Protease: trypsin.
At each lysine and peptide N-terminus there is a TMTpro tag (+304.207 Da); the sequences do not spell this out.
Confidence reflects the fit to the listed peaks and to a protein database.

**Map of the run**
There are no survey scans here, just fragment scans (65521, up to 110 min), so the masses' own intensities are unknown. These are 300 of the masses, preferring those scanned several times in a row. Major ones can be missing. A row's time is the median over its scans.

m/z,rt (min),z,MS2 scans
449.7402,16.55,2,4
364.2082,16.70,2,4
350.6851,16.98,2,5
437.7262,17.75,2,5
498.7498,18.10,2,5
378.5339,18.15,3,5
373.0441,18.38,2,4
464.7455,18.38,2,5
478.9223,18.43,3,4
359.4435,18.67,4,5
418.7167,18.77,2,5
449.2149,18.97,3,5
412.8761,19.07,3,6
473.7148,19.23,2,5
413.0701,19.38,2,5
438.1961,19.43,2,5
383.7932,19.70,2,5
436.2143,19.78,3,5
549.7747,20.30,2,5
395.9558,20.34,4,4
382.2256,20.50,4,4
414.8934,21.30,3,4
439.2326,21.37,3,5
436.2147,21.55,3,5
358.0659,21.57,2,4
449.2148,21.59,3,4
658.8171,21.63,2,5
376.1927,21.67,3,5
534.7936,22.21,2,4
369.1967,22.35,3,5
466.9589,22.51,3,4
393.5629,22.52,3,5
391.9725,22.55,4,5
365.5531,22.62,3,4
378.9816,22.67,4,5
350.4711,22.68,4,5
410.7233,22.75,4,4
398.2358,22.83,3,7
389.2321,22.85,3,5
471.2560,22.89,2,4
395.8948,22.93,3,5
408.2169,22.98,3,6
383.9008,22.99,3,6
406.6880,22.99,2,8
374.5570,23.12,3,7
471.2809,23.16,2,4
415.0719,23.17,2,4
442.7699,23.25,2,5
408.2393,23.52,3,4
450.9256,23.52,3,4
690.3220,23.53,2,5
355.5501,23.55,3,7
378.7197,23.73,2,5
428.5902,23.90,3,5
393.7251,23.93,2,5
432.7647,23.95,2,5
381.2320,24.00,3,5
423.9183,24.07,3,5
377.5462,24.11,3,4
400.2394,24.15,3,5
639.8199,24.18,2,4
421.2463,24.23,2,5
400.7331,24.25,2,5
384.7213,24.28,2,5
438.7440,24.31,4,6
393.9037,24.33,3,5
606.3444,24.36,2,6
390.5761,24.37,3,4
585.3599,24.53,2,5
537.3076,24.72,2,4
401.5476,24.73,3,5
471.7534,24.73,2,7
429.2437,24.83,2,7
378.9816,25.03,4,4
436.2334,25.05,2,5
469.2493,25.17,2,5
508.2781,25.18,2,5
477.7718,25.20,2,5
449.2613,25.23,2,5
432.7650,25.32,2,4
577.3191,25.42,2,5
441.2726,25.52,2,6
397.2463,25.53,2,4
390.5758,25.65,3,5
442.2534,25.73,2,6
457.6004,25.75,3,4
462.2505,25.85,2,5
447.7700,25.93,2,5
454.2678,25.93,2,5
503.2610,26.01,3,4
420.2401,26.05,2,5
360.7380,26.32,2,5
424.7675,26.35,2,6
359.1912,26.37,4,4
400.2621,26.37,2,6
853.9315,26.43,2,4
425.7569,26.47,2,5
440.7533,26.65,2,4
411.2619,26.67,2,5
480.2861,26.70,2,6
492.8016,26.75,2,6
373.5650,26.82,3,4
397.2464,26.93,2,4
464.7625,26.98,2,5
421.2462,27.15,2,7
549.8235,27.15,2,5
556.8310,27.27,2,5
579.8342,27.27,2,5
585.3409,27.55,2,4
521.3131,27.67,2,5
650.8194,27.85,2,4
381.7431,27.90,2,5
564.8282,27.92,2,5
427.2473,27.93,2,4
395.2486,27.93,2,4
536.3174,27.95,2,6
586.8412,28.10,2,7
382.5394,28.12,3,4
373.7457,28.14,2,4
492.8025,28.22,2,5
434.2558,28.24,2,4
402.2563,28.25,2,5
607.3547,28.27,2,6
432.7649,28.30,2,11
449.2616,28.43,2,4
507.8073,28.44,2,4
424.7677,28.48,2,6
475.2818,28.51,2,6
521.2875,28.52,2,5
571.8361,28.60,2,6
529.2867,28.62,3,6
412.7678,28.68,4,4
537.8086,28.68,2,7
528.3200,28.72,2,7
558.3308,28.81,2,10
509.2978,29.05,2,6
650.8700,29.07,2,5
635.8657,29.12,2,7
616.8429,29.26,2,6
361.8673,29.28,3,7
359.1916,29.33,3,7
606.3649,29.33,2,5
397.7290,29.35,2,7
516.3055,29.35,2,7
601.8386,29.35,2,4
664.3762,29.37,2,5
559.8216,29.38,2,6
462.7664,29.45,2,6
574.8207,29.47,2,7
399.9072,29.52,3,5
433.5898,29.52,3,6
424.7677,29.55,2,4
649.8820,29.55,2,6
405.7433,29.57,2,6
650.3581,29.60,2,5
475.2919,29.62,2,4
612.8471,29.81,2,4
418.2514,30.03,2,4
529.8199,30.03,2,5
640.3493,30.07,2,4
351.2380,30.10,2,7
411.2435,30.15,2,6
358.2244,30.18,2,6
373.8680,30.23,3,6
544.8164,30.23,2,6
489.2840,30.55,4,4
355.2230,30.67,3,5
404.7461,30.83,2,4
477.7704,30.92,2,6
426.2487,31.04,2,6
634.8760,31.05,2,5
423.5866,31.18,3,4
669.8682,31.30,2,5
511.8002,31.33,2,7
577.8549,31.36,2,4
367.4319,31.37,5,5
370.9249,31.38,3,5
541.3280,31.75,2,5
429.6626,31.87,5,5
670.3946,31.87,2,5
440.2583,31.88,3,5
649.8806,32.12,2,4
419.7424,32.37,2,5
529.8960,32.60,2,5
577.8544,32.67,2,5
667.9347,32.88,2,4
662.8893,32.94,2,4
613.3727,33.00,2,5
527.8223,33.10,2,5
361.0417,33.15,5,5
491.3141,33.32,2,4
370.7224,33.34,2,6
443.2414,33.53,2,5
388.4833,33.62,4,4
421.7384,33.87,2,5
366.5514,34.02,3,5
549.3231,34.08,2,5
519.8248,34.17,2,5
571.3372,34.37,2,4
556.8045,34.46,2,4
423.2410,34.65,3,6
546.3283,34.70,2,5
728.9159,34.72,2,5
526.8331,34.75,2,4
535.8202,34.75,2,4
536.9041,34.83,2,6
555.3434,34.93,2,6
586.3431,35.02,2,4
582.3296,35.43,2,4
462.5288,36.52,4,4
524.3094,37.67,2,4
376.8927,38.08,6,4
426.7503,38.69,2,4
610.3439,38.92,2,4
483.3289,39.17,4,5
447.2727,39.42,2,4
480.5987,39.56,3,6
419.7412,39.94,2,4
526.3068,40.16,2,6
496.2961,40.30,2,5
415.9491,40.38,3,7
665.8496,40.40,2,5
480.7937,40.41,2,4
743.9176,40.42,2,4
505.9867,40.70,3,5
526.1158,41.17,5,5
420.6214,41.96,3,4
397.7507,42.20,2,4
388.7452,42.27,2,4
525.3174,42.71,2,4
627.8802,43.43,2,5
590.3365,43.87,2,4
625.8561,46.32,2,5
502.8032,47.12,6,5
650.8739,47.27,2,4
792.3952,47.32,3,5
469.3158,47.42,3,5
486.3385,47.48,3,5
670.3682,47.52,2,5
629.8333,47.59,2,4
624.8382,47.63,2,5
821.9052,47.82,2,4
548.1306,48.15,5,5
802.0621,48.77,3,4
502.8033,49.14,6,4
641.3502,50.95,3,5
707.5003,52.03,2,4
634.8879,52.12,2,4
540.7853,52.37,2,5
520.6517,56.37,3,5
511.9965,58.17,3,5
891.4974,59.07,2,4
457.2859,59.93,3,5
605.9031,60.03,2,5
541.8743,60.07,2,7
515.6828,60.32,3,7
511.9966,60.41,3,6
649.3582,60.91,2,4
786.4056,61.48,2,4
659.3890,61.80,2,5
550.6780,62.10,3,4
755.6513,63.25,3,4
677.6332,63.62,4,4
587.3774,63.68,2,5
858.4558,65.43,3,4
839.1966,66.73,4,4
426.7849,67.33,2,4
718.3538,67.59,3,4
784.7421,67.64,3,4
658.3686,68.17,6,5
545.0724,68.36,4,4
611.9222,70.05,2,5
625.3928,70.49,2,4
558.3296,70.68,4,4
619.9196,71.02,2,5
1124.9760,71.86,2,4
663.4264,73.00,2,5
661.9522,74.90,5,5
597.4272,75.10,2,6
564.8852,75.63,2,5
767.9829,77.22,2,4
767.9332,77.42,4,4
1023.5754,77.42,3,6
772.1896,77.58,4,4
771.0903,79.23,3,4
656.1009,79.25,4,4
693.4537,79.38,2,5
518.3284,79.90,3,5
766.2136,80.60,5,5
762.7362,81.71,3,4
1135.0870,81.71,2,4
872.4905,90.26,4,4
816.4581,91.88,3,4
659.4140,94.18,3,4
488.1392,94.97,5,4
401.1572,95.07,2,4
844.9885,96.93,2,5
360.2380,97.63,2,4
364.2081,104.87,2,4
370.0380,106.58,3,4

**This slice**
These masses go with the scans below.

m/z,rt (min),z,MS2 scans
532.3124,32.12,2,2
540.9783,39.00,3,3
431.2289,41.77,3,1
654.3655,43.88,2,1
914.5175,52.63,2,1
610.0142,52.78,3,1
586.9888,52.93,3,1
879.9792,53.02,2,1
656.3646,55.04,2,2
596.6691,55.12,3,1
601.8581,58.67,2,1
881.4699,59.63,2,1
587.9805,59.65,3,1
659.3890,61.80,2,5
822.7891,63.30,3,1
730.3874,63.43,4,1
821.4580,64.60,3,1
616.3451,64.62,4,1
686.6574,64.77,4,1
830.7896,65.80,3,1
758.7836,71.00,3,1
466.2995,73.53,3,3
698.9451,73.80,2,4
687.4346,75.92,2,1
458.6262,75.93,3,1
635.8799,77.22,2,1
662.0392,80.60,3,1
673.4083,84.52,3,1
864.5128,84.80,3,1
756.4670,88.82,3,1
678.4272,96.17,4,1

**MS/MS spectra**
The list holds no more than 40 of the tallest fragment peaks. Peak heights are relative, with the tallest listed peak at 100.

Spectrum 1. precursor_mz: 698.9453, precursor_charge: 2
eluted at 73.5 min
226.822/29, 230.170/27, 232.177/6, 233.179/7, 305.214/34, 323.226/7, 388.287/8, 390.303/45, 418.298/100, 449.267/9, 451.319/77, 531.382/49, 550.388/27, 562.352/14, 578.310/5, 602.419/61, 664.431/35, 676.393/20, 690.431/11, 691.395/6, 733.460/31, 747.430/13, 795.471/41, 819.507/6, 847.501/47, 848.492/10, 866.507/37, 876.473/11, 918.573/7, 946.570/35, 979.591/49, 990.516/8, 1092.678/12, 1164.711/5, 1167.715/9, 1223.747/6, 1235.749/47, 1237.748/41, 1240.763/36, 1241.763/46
Putative peptide: ILAMNVK
Posterior probability: 0.99
Lower-ranked matches: -
Labelled peaks: 305.214 is tag ion, 390.303 is a1, 418.298 is b1, 451.319 is y1, 531.382 is b2, 550.388 is y2, 602.419 is b3, 664.431 is y3, 690.431 is precursor-NH3^2, 733.460 is b4, 795.471 is y4, 819.507 is a5, 847.501 is b5, 866.507 is y5, 918.573 is a6, 946.570 is b6, 979.591 is y6

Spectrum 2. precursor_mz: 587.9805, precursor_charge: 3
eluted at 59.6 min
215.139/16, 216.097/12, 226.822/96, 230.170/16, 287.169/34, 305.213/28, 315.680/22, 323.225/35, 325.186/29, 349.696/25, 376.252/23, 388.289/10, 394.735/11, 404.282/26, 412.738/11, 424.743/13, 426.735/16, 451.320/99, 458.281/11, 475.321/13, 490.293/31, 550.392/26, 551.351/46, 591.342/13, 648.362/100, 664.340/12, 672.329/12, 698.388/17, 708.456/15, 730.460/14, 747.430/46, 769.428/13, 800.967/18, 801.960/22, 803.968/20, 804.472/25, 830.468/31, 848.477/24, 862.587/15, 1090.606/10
Putative peptide: ANTGVTLEPINSQN
Posterior probability: 0.99
Lower-ranked matches: -
Labelled peaks: 305.213 is tag ion, 325.186 is int PIN, 376.252 is b1, 490.293 is b2, 591.342 is b3, 648.362 is b4, 672.329 is y6, 747.430 is b5, 830.468 is b6-H2O, 848.477 is b6, 1090.606 is b8

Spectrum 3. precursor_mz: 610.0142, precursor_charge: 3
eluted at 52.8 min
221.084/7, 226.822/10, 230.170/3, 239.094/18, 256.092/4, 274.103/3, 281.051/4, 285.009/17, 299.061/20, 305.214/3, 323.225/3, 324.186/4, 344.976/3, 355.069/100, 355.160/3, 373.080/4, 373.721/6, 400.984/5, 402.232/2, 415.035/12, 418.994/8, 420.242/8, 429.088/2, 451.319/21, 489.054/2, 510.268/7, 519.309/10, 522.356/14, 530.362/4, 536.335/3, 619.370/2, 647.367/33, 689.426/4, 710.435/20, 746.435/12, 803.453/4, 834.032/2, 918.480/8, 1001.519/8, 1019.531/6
Putative peptide: DVQVGDTVTSAK
Posterior probability: 0.99
Lower-ranked matches: -
Labelled peaks: 256.092 is int GDT-H2O, 274.103 is int GDT, 305.214 is tag ion, 420.242 is b1, 451.319 is y1, 519.309 is b2, 522.356 is y2, 619.370 is a3, 647.367 is b3, 710.435 is y4, 746.435 is b4, 803.453 is b5, 918.480 is b6, 1001.519 is b7-H2O, 1019.531 is b7

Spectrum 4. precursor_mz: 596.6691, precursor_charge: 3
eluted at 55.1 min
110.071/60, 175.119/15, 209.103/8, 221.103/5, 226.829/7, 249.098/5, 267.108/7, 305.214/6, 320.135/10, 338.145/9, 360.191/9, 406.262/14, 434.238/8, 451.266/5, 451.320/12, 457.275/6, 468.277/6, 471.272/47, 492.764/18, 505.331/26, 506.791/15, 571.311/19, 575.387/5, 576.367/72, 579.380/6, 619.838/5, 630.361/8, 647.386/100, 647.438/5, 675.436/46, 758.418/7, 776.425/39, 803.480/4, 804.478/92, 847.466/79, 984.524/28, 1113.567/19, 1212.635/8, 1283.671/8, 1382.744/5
Putative peptide: TVAVEHAEPVYLR
Posterior probability: 0.99
Lower-ranked matches: -
Labelled peaks: 110.071 is immonium H, 175.119 is y1, 209.103 is int HA, 249.098 is int EH-H2O, 267.108 is int EH, 305.214 is tag ion, 320.135 is int EHA-H2O, 338.145 is int EHA, 360.191 is int PVY, 406.262 is b1, 434.238 is y3-NH3, 451.266 is y3, 471.272 is b6^2, 492.764 is y8^2, 505.331 is b2, 506.791 is b7^2, 571.311 is b8^2, 576.367 is b3, 619.838 is b9^2, 630.361 is y5-NH3, 647.386 is y5, 647.438 is a4, 675.436 is b4, 758.418 is y6-H2O, 776.425 is y6, 804.478 is b5, 847.466 is y7, 984.524 is y8, 1113.567 is y9, 1212.635 is y10, 1283.671 is y11, 1382.744 is y12

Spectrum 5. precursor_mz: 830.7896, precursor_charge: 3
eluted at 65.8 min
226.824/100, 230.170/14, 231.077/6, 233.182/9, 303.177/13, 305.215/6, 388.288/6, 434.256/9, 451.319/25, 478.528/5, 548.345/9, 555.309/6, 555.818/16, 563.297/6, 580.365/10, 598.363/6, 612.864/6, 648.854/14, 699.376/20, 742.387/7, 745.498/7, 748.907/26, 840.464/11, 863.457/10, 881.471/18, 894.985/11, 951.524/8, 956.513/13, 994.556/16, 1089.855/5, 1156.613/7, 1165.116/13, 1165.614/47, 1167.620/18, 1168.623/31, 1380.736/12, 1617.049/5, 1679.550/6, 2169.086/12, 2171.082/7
Putative peptide: EEKDGETVIS(fo)WEK
Posterior probability: 0.90
Lower-ranked matches: -
Labelled peaks: 305.215 is tag ion, 434.256 is b1, 451.319 is y1, 555.818 is b4^2, 563.297 is b2, 580.365 is y2, 648.854 is b6^2, 699.376 is b7^2, 748.907 is b8^2, 863.457 is y4-H2O, 881.471 is y4, 994.556 is y5, 1380.736 is y9

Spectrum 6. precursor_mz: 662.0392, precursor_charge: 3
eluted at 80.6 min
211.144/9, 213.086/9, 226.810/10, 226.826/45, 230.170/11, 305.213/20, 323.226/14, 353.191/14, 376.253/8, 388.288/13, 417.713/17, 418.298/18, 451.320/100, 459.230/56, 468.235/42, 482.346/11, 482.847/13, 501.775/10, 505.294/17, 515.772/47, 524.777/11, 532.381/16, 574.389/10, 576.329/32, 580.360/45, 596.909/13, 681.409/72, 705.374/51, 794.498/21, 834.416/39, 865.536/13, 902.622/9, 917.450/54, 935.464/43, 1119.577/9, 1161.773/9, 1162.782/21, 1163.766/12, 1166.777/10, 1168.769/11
Putative peptide: AEAEQ(deam)TLAALTEK
Posterior probability: 0.99
Lower-ranked matches: -
Labelled peaks: 305.213 is tag ion, 376.253 is b1, 451.320 is y1, 505.294 is b2, 576.329 is b3, 580.360 is y2, 681.409 is y3, 705.374 is b4, 794.498 is y4, 834.416 is b5, 865.536 is y5, 917.450 is b6-H2O, 935.464 is b6, 1119.577 is b8

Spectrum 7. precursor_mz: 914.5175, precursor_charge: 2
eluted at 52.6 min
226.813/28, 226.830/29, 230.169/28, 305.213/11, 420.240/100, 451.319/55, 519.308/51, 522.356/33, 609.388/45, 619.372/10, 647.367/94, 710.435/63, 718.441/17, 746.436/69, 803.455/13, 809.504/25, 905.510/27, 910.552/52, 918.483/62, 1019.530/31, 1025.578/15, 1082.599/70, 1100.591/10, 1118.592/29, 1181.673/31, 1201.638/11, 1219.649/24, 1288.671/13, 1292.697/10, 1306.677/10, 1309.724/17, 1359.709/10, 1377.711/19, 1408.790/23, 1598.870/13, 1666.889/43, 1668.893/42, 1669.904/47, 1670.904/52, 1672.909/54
Same neutral mass as scan 3, at another charge and at about the same time. The peaks in common include that scan's b3, b4, b5, b6, b7, y1, y2 and y4.
Putative peptide: DVQVGDTVTSAK
Posterior probability: 0.99
Lower-ranked matches: -
Labelled peaks: 305.213 is tag ion, 420.240 is b1, 451.319 is y1, 519.308 is b2, 522.356 is y2, 609.388 is y3, 619.372 is a3, 647.367 is b3, 710.435 is y4, 718.441 is a4, 746.436 is b4, 803.455 is b5, 809.504 is y5, 905.510 is precursor-H2O^2, 910.552 is y6, 918.483 is b6, 1019.530 is b7, 1025.578 is y7, 1082.599 is y8, 1100.591 is b8-H2O, 1118.592 is b8, 1181.673 is y9, 1201.638 is b9-H2O, 1219.649 is b9, 1288.671 is b10-H2O, 1292.697 is y10-NH3, 1306.677 is b10, 1309.724 is y10, 1359.709 is b11-H2O, 1377.711 is b11, 1408.790 is y11

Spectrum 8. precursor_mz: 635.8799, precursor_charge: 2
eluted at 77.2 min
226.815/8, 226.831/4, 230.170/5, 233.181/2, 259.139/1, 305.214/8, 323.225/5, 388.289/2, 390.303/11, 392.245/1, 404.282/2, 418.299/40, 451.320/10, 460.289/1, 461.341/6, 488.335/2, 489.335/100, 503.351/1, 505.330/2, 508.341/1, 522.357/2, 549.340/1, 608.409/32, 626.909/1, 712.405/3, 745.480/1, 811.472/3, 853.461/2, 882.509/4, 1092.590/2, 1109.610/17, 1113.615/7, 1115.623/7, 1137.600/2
Putative peptide: LMYVALTR
Posterior probability: 0.99
Lower-ranked matches: -
Labelled peaks: 259.139 is y2-NH3, 305.214 is tag ion, 390.303 is a1, 418.299 is b1, 460.289 is y4, 549.340 is b2, 712.405 is b3, 811.472 is b4, 853.461 is y7, 882.509 is b5

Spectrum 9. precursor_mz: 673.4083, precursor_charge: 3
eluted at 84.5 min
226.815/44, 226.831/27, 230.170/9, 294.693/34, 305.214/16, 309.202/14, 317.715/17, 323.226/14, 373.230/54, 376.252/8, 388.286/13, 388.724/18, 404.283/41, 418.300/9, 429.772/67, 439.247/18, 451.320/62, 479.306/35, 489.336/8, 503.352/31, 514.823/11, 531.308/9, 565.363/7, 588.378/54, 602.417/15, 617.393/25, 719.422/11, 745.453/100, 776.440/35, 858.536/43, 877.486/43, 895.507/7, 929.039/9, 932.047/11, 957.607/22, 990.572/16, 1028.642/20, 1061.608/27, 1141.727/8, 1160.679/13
Putative peptide: VVNQLVALTGMHK
Posterior probability: 0.99
Lower-ranked matches: -
Labelled peaks: 294.693 is y2^2, 305.214 is tag ion, 388.724 is y4^2, 404.283 is b1, 439.247 is y5^2, 451.320 is y1, 503.352 is b2, 531.308 is y7^2, 588.378 is y2, 617.393 is b3, 719.422 is y3, 745.453 is b4, 776.440 is y4, 858.536 is b5, 877.486 is y5, 957.607 is b6, 990.572 is y6, 1028.642 is b7, 1061.608 is y7, 1141.727 is b8, 1160.679 is y8

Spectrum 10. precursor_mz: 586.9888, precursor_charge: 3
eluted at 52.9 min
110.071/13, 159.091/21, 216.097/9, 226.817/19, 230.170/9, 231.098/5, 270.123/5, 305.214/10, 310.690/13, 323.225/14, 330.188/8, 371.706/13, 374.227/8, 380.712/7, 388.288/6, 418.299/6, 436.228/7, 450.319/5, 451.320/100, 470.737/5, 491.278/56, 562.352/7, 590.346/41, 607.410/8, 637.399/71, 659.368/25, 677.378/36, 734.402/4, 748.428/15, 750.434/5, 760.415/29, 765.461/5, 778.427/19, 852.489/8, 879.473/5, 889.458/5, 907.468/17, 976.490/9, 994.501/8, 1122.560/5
Putative peptide: GEVSTESQWK
Posterior probability: 0.99
Lower-ranked matches: -
Labelled peaks: 159.091 is immonium W, 216.097 is int SQ, 231.098 is int TE, 305.214 is tag ion, 310.690 is y2-NH3^2, 451.320 is y1, 491.278 is b2, 562.352 is a3, 590.346 is b3, 637.399 is y2, 659.368 is b4-H2O, 677.378 is b4, 748.428 is y3-NH3, 750.434 is a5, 760.415 is b5-H2O, 765.461 is y3, 778.427 is b5, 852.489 is y4, 879.473 is a6, 889.458 is b6-H2O, 907.468 is b6, 976.490 is b7-H2O, 994.501 is b7, 1122.560 is b8

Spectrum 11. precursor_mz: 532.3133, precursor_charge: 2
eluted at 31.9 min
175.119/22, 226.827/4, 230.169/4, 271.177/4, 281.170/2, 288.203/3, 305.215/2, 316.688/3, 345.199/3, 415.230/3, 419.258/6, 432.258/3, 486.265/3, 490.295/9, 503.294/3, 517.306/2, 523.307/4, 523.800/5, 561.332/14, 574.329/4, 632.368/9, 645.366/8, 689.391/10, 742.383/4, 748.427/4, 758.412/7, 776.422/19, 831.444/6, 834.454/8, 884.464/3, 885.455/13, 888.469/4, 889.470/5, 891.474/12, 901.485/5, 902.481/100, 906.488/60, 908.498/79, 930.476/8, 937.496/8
Putative peptide: NAAAGSLR
Posterior probability: 0.99
Lower-ranked matches: -
Labelled peaks: 175.119 is y1, 271.177 is y2-NH3, 288.203 is y2, 305.215 is tag ion, 415.230 is y4-NH3, 419.258 is b1, 432.258 is y4, 486.265 is y5-NH3, 490.295 is b2, 503.294 is y5, 523.307 is precursor-H2O^2, 523.800 is precursor-NH3^2, 561.332 is b3, 574.329 is y6, 632.368 is b4, 645.366 is y7, 689.391 is b5, 748.427 is a6, 758.412 is b6-H2O, 776.422 is b6

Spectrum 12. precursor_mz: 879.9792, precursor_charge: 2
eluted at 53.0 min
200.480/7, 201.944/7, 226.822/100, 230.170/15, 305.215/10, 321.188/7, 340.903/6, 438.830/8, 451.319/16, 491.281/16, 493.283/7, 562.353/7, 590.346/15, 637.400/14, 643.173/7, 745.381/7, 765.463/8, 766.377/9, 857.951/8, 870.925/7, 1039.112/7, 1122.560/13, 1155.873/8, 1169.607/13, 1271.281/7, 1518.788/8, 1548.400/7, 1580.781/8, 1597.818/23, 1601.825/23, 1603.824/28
The same neutral mass as scan 10, at another charge and at about the same time. Shared peaks include scan 10's b2, b3, b8, y1, y2 and y3.
Putative peptide: GEVSTESQWK
Posterior probability: 0.99
Lower-ranked matches: -
Labelled peaks: 305.215 is tag ion, 451.319 is y1, 491.281 is b2, 562.353 is a3, 590.346 is b3, 637.400 is y2, 765.463 is y3, 1122.560 is b8, 1169.607 is y7

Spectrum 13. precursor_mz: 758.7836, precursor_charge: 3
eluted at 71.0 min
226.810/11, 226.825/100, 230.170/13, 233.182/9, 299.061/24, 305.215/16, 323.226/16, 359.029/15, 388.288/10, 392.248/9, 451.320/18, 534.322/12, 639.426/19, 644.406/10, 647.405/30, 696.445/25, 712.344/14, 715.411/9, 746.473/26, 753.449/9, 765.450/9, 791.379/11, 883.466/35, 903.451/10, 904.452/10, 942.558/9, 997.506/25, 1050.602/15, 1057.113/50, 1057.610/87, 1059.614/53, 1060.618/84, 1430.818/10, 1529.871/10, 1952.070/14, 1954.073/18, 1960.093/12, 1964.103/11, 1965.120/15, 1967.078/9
Putative peptide: SAALVVKNPYLTYAR
Posterior probability: 0.99
Lower-ranked matches: -
Labelled peaks: 305.215 is tag ion, 392.248 is b1, 534.322 is b3, 639.426 is b7^2, 644.406 is int KNP, 647.405 is b4, 696.445 is b8^2, 715.411 is y9^2, 746.473 is b5, 883.466 is y7, 997.506 is y8

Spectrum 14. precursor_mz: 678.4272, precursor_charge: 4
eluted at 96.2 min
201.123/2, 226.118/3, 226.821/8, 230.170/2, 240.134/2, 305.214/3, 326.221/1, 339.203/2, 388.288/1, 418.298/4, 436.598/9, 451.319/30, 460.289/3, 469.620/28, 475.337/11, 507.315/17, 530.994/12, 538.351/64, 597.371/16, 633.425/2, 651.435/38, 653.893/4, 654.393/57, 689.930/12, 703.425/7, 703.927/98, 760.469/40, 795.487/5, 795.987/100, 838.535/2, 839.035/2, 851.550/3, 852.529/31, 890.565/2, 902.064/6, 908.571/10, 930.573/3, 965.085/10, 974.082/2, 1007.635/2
Putative peptide: LVKEDNVIAIVGSLLSK
Posterior probability: 0.99
Lower-ranked matches: -
Labelled peaks: 201.123 is int SL, 305.214 is tag ion, 326.221 is y3^2, 418.298 is b1, 451.319 is y1, 475.337 is b3^2, 538.351 is y2, 597.371 is b5^2, 633.425 is y3-H2O, 651.435 is y3, 654.393 is b6^2, 703.927 is b7^2, 760.469 is b8^2, 795.987 is b9^2, 851.550 is y5, 852.529 is b10^2, 890.565 is y6-H2O, 902.064 is b11^2, 908.571 is y6, 930.573 is b12^2, 965.085 is b13-H2O^2, 974.082 is b13^2, 1007.635 is y7

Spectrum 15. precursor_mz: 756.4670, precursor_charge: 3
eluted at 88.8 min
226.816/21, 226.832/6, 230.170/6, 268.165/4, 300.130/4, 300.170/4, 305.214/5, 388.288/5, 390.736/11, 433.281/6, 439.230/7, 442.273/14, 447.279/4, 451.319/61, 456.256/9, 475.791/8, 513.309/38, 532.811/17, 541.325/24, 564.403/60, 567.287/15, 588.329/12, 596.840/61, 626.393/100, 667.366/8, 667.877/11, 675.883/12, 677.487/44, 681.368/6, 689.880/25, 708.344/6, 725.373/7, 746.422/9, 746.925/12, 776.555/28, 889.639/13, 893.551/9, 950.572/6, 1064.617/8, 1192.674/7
Putative peptide: HALPGLGNQWLVLLK
Posterior probability: 0.99
Lower-ranked matches: -
Labelled peaks: 268.165 is int LPG, 300.130 is int GNQ, 300.170 is int WL, 305.214 is tag ion, 390.736 is b5^2, 439.230 is int PGLGN, 442.273 is b1, 447.279 is b6^2, 451.319 is y1, 475.791 is b7^2, 513.309 is b2, 532.811 is b8^2, 564.403 is y2, 567.287 is int PGLGNQ, 588.329 is b9-NH3^2, 596.840 is b9^2, 626.393 is b3, 677.487 is y3, 681.368 is b10-NH3^2, 689.880 is b10^2, 746.422 is b11^2, 746.925 is b11^2+i, 776.555 is y4, 889.639 is y5, 893.551 is b6, 950.572 is b7, 1064.617 is b8, 1192.674 is b9

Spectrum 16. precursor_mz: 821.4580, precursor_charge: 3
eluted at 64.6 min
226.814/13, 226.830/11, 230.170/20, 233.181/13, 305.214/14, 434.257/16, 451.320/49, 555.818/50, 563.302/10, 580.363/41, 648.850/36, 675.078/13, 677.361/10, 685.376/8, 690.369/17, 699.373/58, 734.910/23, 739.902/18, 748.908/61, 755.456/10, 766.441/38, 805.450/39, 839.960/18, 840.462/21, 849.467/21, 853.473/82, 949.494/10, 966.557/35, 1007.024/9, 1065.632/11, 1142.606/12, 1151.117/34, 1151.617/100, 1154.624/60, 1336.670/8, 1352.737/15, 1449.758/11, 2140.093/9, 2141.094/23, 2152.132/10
Relative to scan 5, this peptide measures about 27.99 Da lighter. Recurring here: that scan's b1, b2, b4^2, b6^2, b7^2, b8^2, y1 and y2. Shifted by that mass: scan 5's y4 to 853.473, y5 to 966.557, y9 to 1352.737.
Putative peptide: EEKDGETVISWEK
Posterior probability: 0.99
Lower-ranked matches: -
Labelled peaks: 305.214 is tag ion, 434.257 is b1, 451.320 is y1, 555.818 is b4^2, 563.302 is b2, 580.363 is y2, 648.850 is b6^2, 690.369 is b7-H2O^2, 699.373 is b7^2, 739.902 is b8-H2O^2, 748.908 is b8^2, 766.441 is y3, 805.450 is b9^2, 839.960 is b10-H2O^2, 840.462 is b10-H2O^2+i, 853.473 is y4, 966.557 is y5, 1065.632 is y6, 1352.737 is y9, 1449.758 is y10-H2O

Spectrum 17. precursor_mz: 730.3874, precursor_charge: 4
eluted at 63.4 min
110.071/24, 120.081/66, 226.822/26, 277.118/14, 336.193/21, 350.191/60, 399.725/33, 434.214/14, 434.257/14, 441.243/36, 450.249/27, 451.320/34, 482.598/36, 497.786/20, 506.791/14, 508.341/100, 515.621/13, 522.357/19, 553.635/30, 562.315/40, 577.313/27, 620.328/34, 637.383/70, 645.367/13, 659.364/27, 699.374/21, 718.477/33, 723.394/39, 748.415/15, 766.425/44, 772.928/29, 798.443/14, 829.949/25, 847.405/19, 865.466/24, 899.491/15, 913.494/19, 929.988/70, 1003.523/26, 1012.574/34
Putative peptide: EQHVTIPAHQVNAEFFEEGK
Posterior probability: 0.99
Lower-ranked matches: -
Labelled peaks: 110.071 is immonium H, 120.081 is immonium F, 277.118 is int EF, 350.191 is b3^2, 399.725 is b4^2, 434.214 is int PAHQ, 434.257 is b1, 441.243 is b5-H2O^2, 450.249 is b5^2, 451.320 is y1, 482.598 is b10^3, 497.786 is b6-H2O^2, 506.791 is b6^2, 508.341 is y2, 515.621 is b11^3, 553.635 is b12^3, 562.315 is b2, 577.313 is b13^3, 620.328 is b14^3, 637.383 is y3, 659.364 is b9^2, 699.374 is b3, 723.394 is b10^2, 748.415 is y4-H2O, 766.425 is y4, 772.928 is b11^2, 798.443 is b4, 829.949 is b12^2, 865.466 is b13^2, 899.491 is b5, 913.494 is y5, 929.988 is b14^2, 1003.523 is b15^2, 1012.574 is b6

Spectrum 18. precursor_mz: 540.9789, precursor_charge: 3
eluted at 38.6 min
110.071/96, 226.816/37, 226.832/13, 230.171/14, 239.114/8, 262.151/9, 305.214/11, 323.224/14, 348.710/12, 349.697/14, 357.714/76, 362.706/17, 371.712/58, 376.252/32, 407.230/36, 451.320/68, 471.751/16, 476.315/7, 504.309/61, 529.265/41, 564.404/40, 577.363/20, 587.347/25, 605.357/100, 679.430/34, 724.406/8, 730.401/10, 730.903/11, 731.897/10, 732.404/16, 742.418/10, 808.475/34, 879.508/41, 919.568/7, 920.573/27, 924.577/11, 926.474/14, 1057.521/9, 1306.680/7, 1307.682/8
Putative peptide: AQTHAEDLK
Posterior probability: 0.99
Lower-ranked matches: -
Labelled peaks: 110.071 is immonium H, 239.114 is int TH, 305.214 is tag ion, 362.706 is b4-H2O^2, 371.712 is b4^2, 376.252 is b1, 407.230 is b5^2, 451.320 is y1, 471.751 is b6^2, 476.315 is a2, 504.309 is b2, 529.265 is b7^2, 564.404 is y2, 577.363 is a3, 587.347 is b3-H2O, 605.357 is b3, 679.430 is y3, 724.406 is b4-H2O, 742.418 is b4, 808.475 is y4, 879.508 is y5, 1057.521 is b7

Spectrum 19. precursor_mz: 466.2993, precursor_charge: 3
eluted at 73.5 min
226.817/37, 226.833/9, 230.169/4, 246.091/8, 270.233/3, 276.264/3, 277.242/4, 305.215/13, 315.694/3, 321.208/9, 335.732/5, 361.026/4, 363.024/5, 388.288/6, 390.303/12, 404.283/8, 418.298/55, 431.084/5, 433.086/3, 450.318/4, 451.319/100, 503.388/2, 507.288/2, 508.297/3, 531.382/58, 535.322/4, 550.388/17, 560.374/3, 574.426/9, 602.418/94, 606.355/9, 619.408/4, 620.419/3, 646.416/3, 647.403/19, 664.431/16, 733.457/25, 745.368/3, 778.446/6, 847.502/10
Same neutral mass as scan 1, at another charge and at about the same time. The peaks in common include that scan's b1, b2, b3, b4, b5, y1, y2 and y3.
Putative peptide: ILAMNVK
Posterior probability: 0.99
Lower-ranked matches: -
Labelled peaks: 246.091 is int MN, 305.215 is tag ion, 390.303 is a1, 418.298 is b1, 451.319 is y1, 503.388 is a2, 531.382 is b2, 550.388 is y2, 574.426 is a3, 602.418 is b3, 646.416 is y3-H2O, 647.403 is y3-NH3, 664.431 is y3, 733.457 is b4, 778.446 is y4-NH3, 847.502 is b5

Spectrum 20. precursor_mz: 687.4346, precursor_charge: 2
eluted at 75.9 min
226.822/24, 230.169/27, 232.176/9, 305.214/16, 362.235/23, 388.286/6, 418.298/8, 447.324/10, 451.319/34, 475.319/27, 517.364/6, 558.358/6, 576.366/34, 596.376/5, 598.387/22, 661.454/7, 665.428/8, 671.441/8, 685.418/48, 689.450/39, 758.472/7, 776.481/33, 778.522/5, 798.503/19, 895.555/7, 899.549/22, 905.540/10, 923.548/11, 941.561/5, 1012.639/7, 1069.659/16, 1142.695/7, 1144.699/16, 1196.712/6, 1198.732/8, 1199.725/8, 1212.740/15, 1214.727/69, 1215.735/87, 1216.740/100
Putative peptide: GLTLSFK
Posterior probability: 0.99
Lower-ranked matches: -
Labelled peaks: 305.214 is tag ion, 362.235 is b1, 447.324 is a2, 451.319 is y1, 475.319 is b2, 558.358 is b3-H2O, 576.366 is b3, 598.387 is y2, 661.454 is a4, 671.441 is b4-H2O, 685.418 is y3, 689.450 is b4, 758.472 is b5-H2O, 776.481 is b5, 798.503 is y4, 895.555 is a6, 899.549 is y5, 905.540 is b6-H2O, 923.548 is b6, 1012.639 is y6

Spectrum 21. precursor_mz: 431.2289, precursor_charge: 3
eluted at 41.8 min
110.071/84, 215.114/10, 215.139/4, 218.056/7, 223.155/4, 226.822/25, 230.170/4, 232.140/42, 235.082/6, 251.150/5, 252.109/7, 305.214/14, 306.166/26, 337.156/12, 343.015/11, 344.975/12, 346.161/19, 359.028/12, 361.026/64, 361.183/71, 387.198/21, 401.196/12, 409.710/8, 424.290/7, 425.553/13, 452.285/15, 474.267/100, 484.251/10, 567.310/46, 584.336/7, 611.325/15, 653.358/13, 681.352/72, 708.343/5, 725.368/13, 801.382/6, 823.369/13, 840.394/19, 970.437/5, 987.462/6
Putative peptide: FDNHLEGR
Posterior probability: 0.99
Lower-ranked matches: -
Labelled peaks: 110.071 is immonium H, 215.114 is y2-NH3, 223.155 is int HL-CO, 232.140 is y2, 251.150 is int HL, 252.109 is int NH, 305.214 is tag ion, 306.166 is y5^2, 361.183 is y3, 401.196 is b4-NH3^2, 409.710 is b4^2, 424.290 is a1, 425.553 is precursor-NH3^3, 452.285 is b1, 474.267 is y4, 567.310 is b2, 611.325 is y5, 653.358 is a3, 681.352 is b3, 708.343 is y6-NH3, 725.368 is y6, 801.382 is b4-NH3, 823.369 is y7-NH3, 840.394 is y7

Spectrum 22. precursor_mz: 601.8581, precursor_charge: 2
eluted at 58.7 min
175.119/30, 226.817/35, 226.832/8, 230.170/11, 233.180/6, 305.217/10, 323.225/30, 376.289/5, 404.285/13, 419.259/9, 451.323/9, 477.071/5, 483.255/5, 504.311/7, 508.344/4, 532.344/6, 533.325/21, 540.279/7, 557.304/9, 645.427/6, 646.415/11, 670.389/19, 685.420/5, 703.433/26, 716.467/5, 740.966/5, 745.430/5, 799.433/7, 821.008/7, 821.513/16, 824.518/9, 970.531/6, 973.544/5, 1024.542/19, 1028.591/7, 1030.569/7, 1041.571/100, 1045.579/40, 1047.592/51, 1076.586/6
Putative peptide: VEIGPIDR
Posterior probability: 0.98
Lower-ranked matches: -
Labelled peaks: 175.119 is y1, 305.217 is tag ion, 376.289 is a1, 404.285 is b1, 483.255 is y4-NH3, 533.325 is b2, 540.279 is y5-NH3, 557.304 is y5, 646.415 is b3, 670.389 is y6, 685.420 is b4-H2O, 703.433 is b4, 799.433 is y7, 1028.591 is b7

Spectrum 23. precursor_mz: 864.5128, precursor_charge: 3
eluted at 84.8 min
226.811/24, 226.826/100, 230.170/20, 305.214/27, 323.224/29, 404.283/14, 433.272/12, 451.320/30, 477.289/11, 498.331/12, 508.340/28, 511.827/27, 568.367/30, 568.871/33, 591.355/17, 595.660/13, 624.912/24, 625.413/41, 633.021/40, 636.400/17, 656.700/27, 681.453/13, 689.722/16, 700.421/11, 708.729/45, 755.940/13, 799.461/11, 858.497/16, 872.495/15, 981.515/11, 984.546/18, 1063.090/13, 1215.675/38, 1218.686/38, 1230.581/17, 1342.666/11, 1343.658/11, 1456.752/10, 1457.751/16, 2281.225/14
Putative peptide: SEIKDTINSFLVQGK
Posterior probability: 0.90
Lower-ranked matches: -
Labelled peaks: 305.214 is tag ion, 451.320 is y1, 508.340 is y2, 591.355 is b5^2, 636.400 is y3, 872.495 is b10^2

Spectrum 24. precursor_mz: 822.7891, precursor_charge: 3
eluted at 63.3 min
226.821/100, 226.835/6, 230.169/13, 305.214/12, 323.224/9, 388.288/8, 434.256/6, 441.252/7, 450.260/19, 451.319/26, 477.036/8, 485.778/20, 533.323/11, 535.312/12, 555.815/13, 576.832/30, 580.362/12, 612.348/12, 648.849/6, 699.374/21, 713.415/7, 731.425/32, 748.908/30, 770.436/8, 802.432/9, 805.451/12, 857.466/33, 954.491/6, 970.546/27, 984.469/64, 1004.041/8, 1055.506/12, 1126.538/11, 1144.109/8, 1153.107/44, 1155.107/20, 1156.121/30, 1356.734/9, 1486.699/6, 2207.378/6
Relative to scan 16, this peptide measures about 3.99 Da heavier. The peaks in common include that scan's b1, b4^2, b6^2, b7^2, b8^2, b9^2, y1 and y2. Moved by the same mass: scan 16's y3 to 770.436, y4 to 857.466, y5 to 970.546, y9 to 1356.734.
Putative peptide: EEKDGETVISW(kyn)EK
Posterior probability: 0.90
Lower-ranked matches: -
Labelled peaks: 305.214 is tag ion, 434.256 is b1, 451.319 is y1, 485.778 is y5^2, 535.312 is y6^2, 555.815 is b4^2, 576.832 is y7-H2O^2, 580.362 is y2, 648.849 is b6^2, 699.374 is b7^2, 748.908 is b8^2, 770.436 is y3, 805.451 is b9^2, 857.466 is y4, 970.546 is y5, 1356.734 is y9

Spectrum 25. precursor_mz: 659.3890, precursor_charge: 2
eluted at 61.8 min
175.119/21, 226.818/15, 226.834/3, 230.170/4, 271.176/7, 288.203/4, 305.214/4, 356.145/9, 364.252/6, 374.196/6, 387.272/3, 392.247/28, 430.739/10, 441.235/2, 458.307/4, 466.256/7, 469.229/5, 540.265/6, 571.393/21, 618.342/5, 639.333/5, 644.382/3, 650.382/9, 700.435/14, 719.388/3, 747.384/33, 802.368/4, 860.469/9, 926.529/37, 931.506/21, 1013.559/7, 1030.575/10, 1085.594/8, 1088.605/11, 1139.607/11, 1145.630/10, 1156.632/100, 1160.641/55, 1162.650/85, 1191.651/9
Putative peptide: SPEEIAVLR
Posterior probability: 0.99
Lower-ranked matches: -
Labelled peaks: 175.119 is y1, 271.176 is y2-NH3, 288.203 is y2, 305.214 is tag ion, 356.145 is int PEE, 364.252 is a1, 387.272 is y3, 392.247 is b1, 458.307 is y4, 469.229 is int PEEI, 540.265 is int PEEIA, 571.393 is y5, 618.342 is b3, 639.333 is int PEEIAV, 650.382 is precursor-H2O^2, 700.435 is y6, 719.388 is a4, 747.384 is b4, 860.469 is b5, 926.529 is y8, 931.506 is b6, 1030.575 is b7

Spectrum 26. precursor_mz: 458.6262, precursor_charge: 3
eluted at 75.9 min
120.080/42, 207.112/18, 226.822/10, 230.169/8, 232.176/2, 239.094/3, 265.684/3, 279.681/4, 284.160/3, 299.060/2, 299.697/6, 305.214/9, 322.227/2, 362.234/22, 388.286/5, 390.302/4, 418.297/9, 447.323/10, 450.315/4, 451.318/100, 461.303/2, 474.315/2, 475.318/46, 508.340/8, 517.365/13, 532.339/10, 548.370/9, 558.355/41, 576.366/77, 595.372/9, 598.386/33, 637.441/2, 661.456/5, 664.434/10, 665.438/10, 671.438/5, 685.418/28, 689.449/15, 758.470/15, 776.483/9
Same neutral mass as scan 20, at another charge and at about the same time. Shared peaks include scan 20's b1, b2, b3, b4, b5, y1, y2 and y3.
Putative peptide: GLTLSFK
Posterior probability: 0.99
Lower-ranked matches: -
Labelled peaks: 120.080 is immonium F, 299.697 is y2^2, 305.214 is tag ion, 362.234 is b1, 447.323 is a2, 451.318 is y1, 475.318 is b2, 548.370 is a3, 558.355 is b3-H2O, 576.366 is b3, 598.386 is y2, 661.456 is a4, 671.438 is b4-H2O, 685.418 is y3, 689.449 is b4, 758.470 is b5-H2O, 776.483 is b5

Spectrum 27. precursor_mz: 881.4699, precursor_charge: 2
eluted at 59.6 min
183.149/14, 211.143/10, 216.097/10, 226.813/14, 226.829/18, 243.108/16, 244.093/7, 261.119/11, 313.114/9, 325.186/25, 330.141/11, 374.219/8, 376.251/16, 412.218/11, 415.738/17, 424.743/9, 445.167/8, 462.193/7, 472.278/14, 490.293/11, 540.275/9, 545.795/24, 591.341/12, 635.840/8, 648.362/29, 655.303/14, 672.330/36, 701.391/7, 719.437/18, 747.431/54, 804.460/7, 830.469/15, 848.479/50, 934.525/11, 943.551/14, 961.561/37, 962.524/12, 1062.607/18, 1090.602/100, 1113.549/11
Same neutral mass as scan 2, in a different charge state and at about the same time. Shared peaks include scan 2's b1, b2, b3, b4, b5, b6, b8 and y6.
Putative peptide: ANTGVTLEPINSQN
Posterior probability: 0.99
Lower-ranked matches: -
Labelled peaks: 183.149 is int PI-CO, 211.143 is int PI, 216.097 is int NT, 243.108 is y2-H2O, 244.093 is y2-NH3, 261.119 is y2, 325.186 is int PIN, 330.141 is y3-H2O, 376.251 is b1, 412.218 is int PINS, 445.167 is y4-NH3, 462.193 is y4, 472.278 is b2-H2O, 490.293 is b2, 540.275 is int PINSQ, 591.341 is b3, 648.362 is b4, 655.303 is y6-NH3, 672.330 is y6, 719.437 is a5, 747.431 is b5, 830.469 is b6-H2O, 848.479 is b6, 943.551 is b7-H2O, 961.561 is b7, 1062.607 is a8, 1090.602 is b8

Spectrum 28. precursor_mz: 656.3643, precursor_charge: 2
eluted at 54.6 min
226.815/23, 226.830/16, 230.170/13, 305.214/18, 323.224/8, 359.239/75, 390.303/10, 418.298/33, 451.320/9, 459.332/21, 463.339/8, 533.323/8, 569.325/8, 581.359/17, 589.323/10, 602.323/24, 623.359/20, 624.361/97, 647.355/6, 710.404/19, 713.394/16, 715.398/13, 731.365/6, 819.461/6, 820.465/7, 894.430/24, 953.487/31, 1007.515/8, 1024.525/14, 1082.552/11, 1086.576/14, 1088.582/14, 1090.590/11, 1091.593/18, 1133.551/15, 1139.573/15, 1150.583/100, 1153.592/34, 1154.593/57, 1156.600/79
Putative peptide: LYEQDALR
Posterior probability: 0.99
Lower-ranked matches: -
Labelled peaks: 305.214 is tag ion, 359.239 is y3, 390.303 is a1, 418.298 is b1, 581.359 is b2, 602.323 is y5, 647.355 is precursor-H2O^2, 710.404 is b3, 731.365 is y6, 894.430 is y7, 953.487 is b5, 1024.525 is b6

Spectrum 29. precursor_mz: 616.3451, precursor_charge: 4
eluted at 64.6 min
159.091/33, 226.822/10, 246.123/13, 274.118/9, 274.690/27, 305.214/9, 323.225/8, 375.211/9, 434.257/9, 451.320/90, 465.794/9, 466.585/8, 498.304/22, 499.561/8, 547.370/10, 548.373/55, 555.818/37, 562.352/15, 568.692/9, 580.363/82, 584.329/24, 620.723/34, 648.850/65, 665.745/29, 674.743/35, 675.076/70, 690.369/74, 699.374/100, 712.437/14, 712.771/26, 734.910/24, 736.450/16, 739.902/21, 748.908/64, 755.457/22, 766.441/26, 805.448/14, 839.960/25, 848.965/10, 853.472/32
The same neutral mass as scan 16, in a different charge state and at about the same time. Recurring here: scan 16's b6^2, b7^2, b8^2, b9^2, y1, y2, y3 and y4.
Putative peptide: EEKDGETVISWEK
Posterior probability: 0.99
Lower-ranked matches: -
Labelled peaks: 159.091 is immonium W, 246.123 is int SW-CO, 274.118 is int SW, 305.214 is tag ion, 375.211 is y3-NH3^2, 434.257 is b1, 451.320 is y1, 498.304 is b3^2, 555.818 is b4^2, 562.352 is y2-H2O, 580.363 is y2, 584.329 is b5^2, 648.850 is b6^2, 690.369 is b7-H2O^2, 699.374 is b7^2, 739.902 is b8-H2O^2, 748.908 is b8^2, 766.441 is y3, 805.448 is b9^2, 839.960 is b10-H2O^2, 848.965 is b10^2, 853.472 is y4

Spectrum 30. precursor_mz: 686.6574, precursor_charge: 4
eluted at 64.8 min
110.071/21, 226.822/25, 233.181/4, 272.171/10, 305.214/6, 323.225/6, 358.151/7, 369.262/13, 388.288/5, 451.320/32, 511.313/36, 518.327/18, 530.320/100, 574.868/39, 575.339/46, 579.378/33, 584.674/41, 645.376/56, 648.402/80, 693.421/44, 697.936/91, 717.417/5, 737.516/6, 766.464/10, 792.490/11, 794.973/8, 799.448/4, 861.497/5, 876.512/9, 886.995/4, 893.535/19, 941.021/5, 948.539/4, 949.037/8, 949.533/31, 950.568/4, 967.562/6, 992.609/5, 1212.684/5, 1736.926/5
Putative peptide: KPSNLFVHGYVTVNGAK
Posterior probability: 0.99
Lower-ranked matches: -
Labelled peaks: 110.071 is immonium H, 305.214 is tag ion, 358.151 is int HGY, 369.262 is b1^2, 451.320 is y1, 511.313 is b8^3, 518.327 is b4^2, 530.320 is b9^3, 574.868 is b5^2, 579.378 is y3, 584.674 is b10^3, 648.402 is b6^2, 693.421 is y4, 697.936 is b7^2, 737.516 is b1, 766.464 is b8^2, 792.490 is y5, 794.973 is b9^2, 876.512 is b10^2, 893.535 is y6, 967.562 is b12-H2O^2, 992.609 is y7, 1212.684 is y9

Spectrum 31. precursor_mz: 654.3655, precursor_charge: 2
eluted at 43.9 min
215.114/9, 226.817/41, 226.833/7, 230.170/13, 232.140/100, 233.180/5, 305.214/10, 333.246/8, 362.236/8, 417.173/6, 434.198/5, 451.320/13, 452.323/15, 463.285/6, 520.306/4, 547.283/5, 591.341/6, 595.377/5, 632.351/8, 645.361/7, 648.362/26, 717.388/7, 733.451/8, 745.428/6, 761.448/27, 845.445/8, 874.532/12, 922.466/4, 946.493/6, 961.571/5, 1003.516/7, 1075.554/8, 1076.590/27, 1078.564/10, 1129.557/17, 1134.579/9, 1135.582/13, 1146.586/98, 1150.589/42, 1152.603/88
Putative peptide: GTGAGIISN(deam)GR
Posterior probability: 0.99
Lower-ranked matches: -
Labelled peaks: 215.114 is y2-NH3, 232.140 is y2, 305.214 is tag ion, 362.236 is b1, 417.173 is y4-NH3, 434.198 is y4, 463.285 is b2, 520.306 is b3, 547.283 is y5, 591.341 is b4, 645.361 is precursor-H2O^2, 648.362 is b5, 717.388 is y7, 733.451 is a6, 761.448 is b6, 845.445 is y9, 874.532 is b7, 946.493 is y10, 961.571 is b8, 1076.590 is b9

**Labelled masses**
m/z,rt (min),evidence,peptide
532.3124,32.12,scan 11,NAAAGSLR
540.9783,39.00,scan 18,AQTHAEDLK
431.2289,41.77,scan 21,FDNHLEGR
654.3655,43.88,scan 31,GTGAGIISN(deam)GR
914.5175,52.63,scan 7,DVQVGDTVTSAK
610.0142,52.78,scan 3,DVQVGDTVTSAK
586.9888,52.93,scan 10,GEVSTESQWK
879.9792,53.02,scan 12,GEVSTESQWK
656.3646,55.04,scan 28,LYEQDALR
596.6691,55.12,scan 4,TVAVEHAEPVYLR
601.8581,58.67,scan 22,VEIGPIDR
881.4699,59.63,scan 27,ANTGVTLEPINSQN
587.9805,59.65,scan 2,ANTGVTLEPINSQN
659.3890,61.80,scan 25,SPEEIAVLR
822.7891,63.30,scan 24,EEKDGETVISW(kyn)EK
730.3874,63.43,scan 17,EQHVTIPAHQVNAEFFEEGK
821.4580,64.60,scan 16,EEKDGETVISWEK
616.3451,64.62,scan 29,EEKDGETVISWEK
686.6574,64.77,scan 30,KPSNLFVHGYVTVNGAK
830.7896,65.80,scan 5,EEKDGETVIS(fo)WEK
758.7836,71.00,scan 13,SAALVVKNPYLTYAR
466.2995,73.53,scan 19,ILAMNVK
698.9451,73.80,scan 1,ILAMNVK
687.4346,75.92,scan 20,GLTLSFK
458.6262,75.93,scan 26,GLTLSFK
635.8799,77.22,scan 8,LMYVALTR
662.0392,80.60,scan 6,AEAEQ(deam)TLAALTEK
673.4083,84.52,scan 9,VVNQLVALTGMHK
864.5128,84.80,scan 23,SEIKDTINSFLVQGK
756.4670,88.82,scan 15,HALPGLGNQWLVLLK
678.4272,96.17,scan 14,LVKEDNVIAIVGSLLSK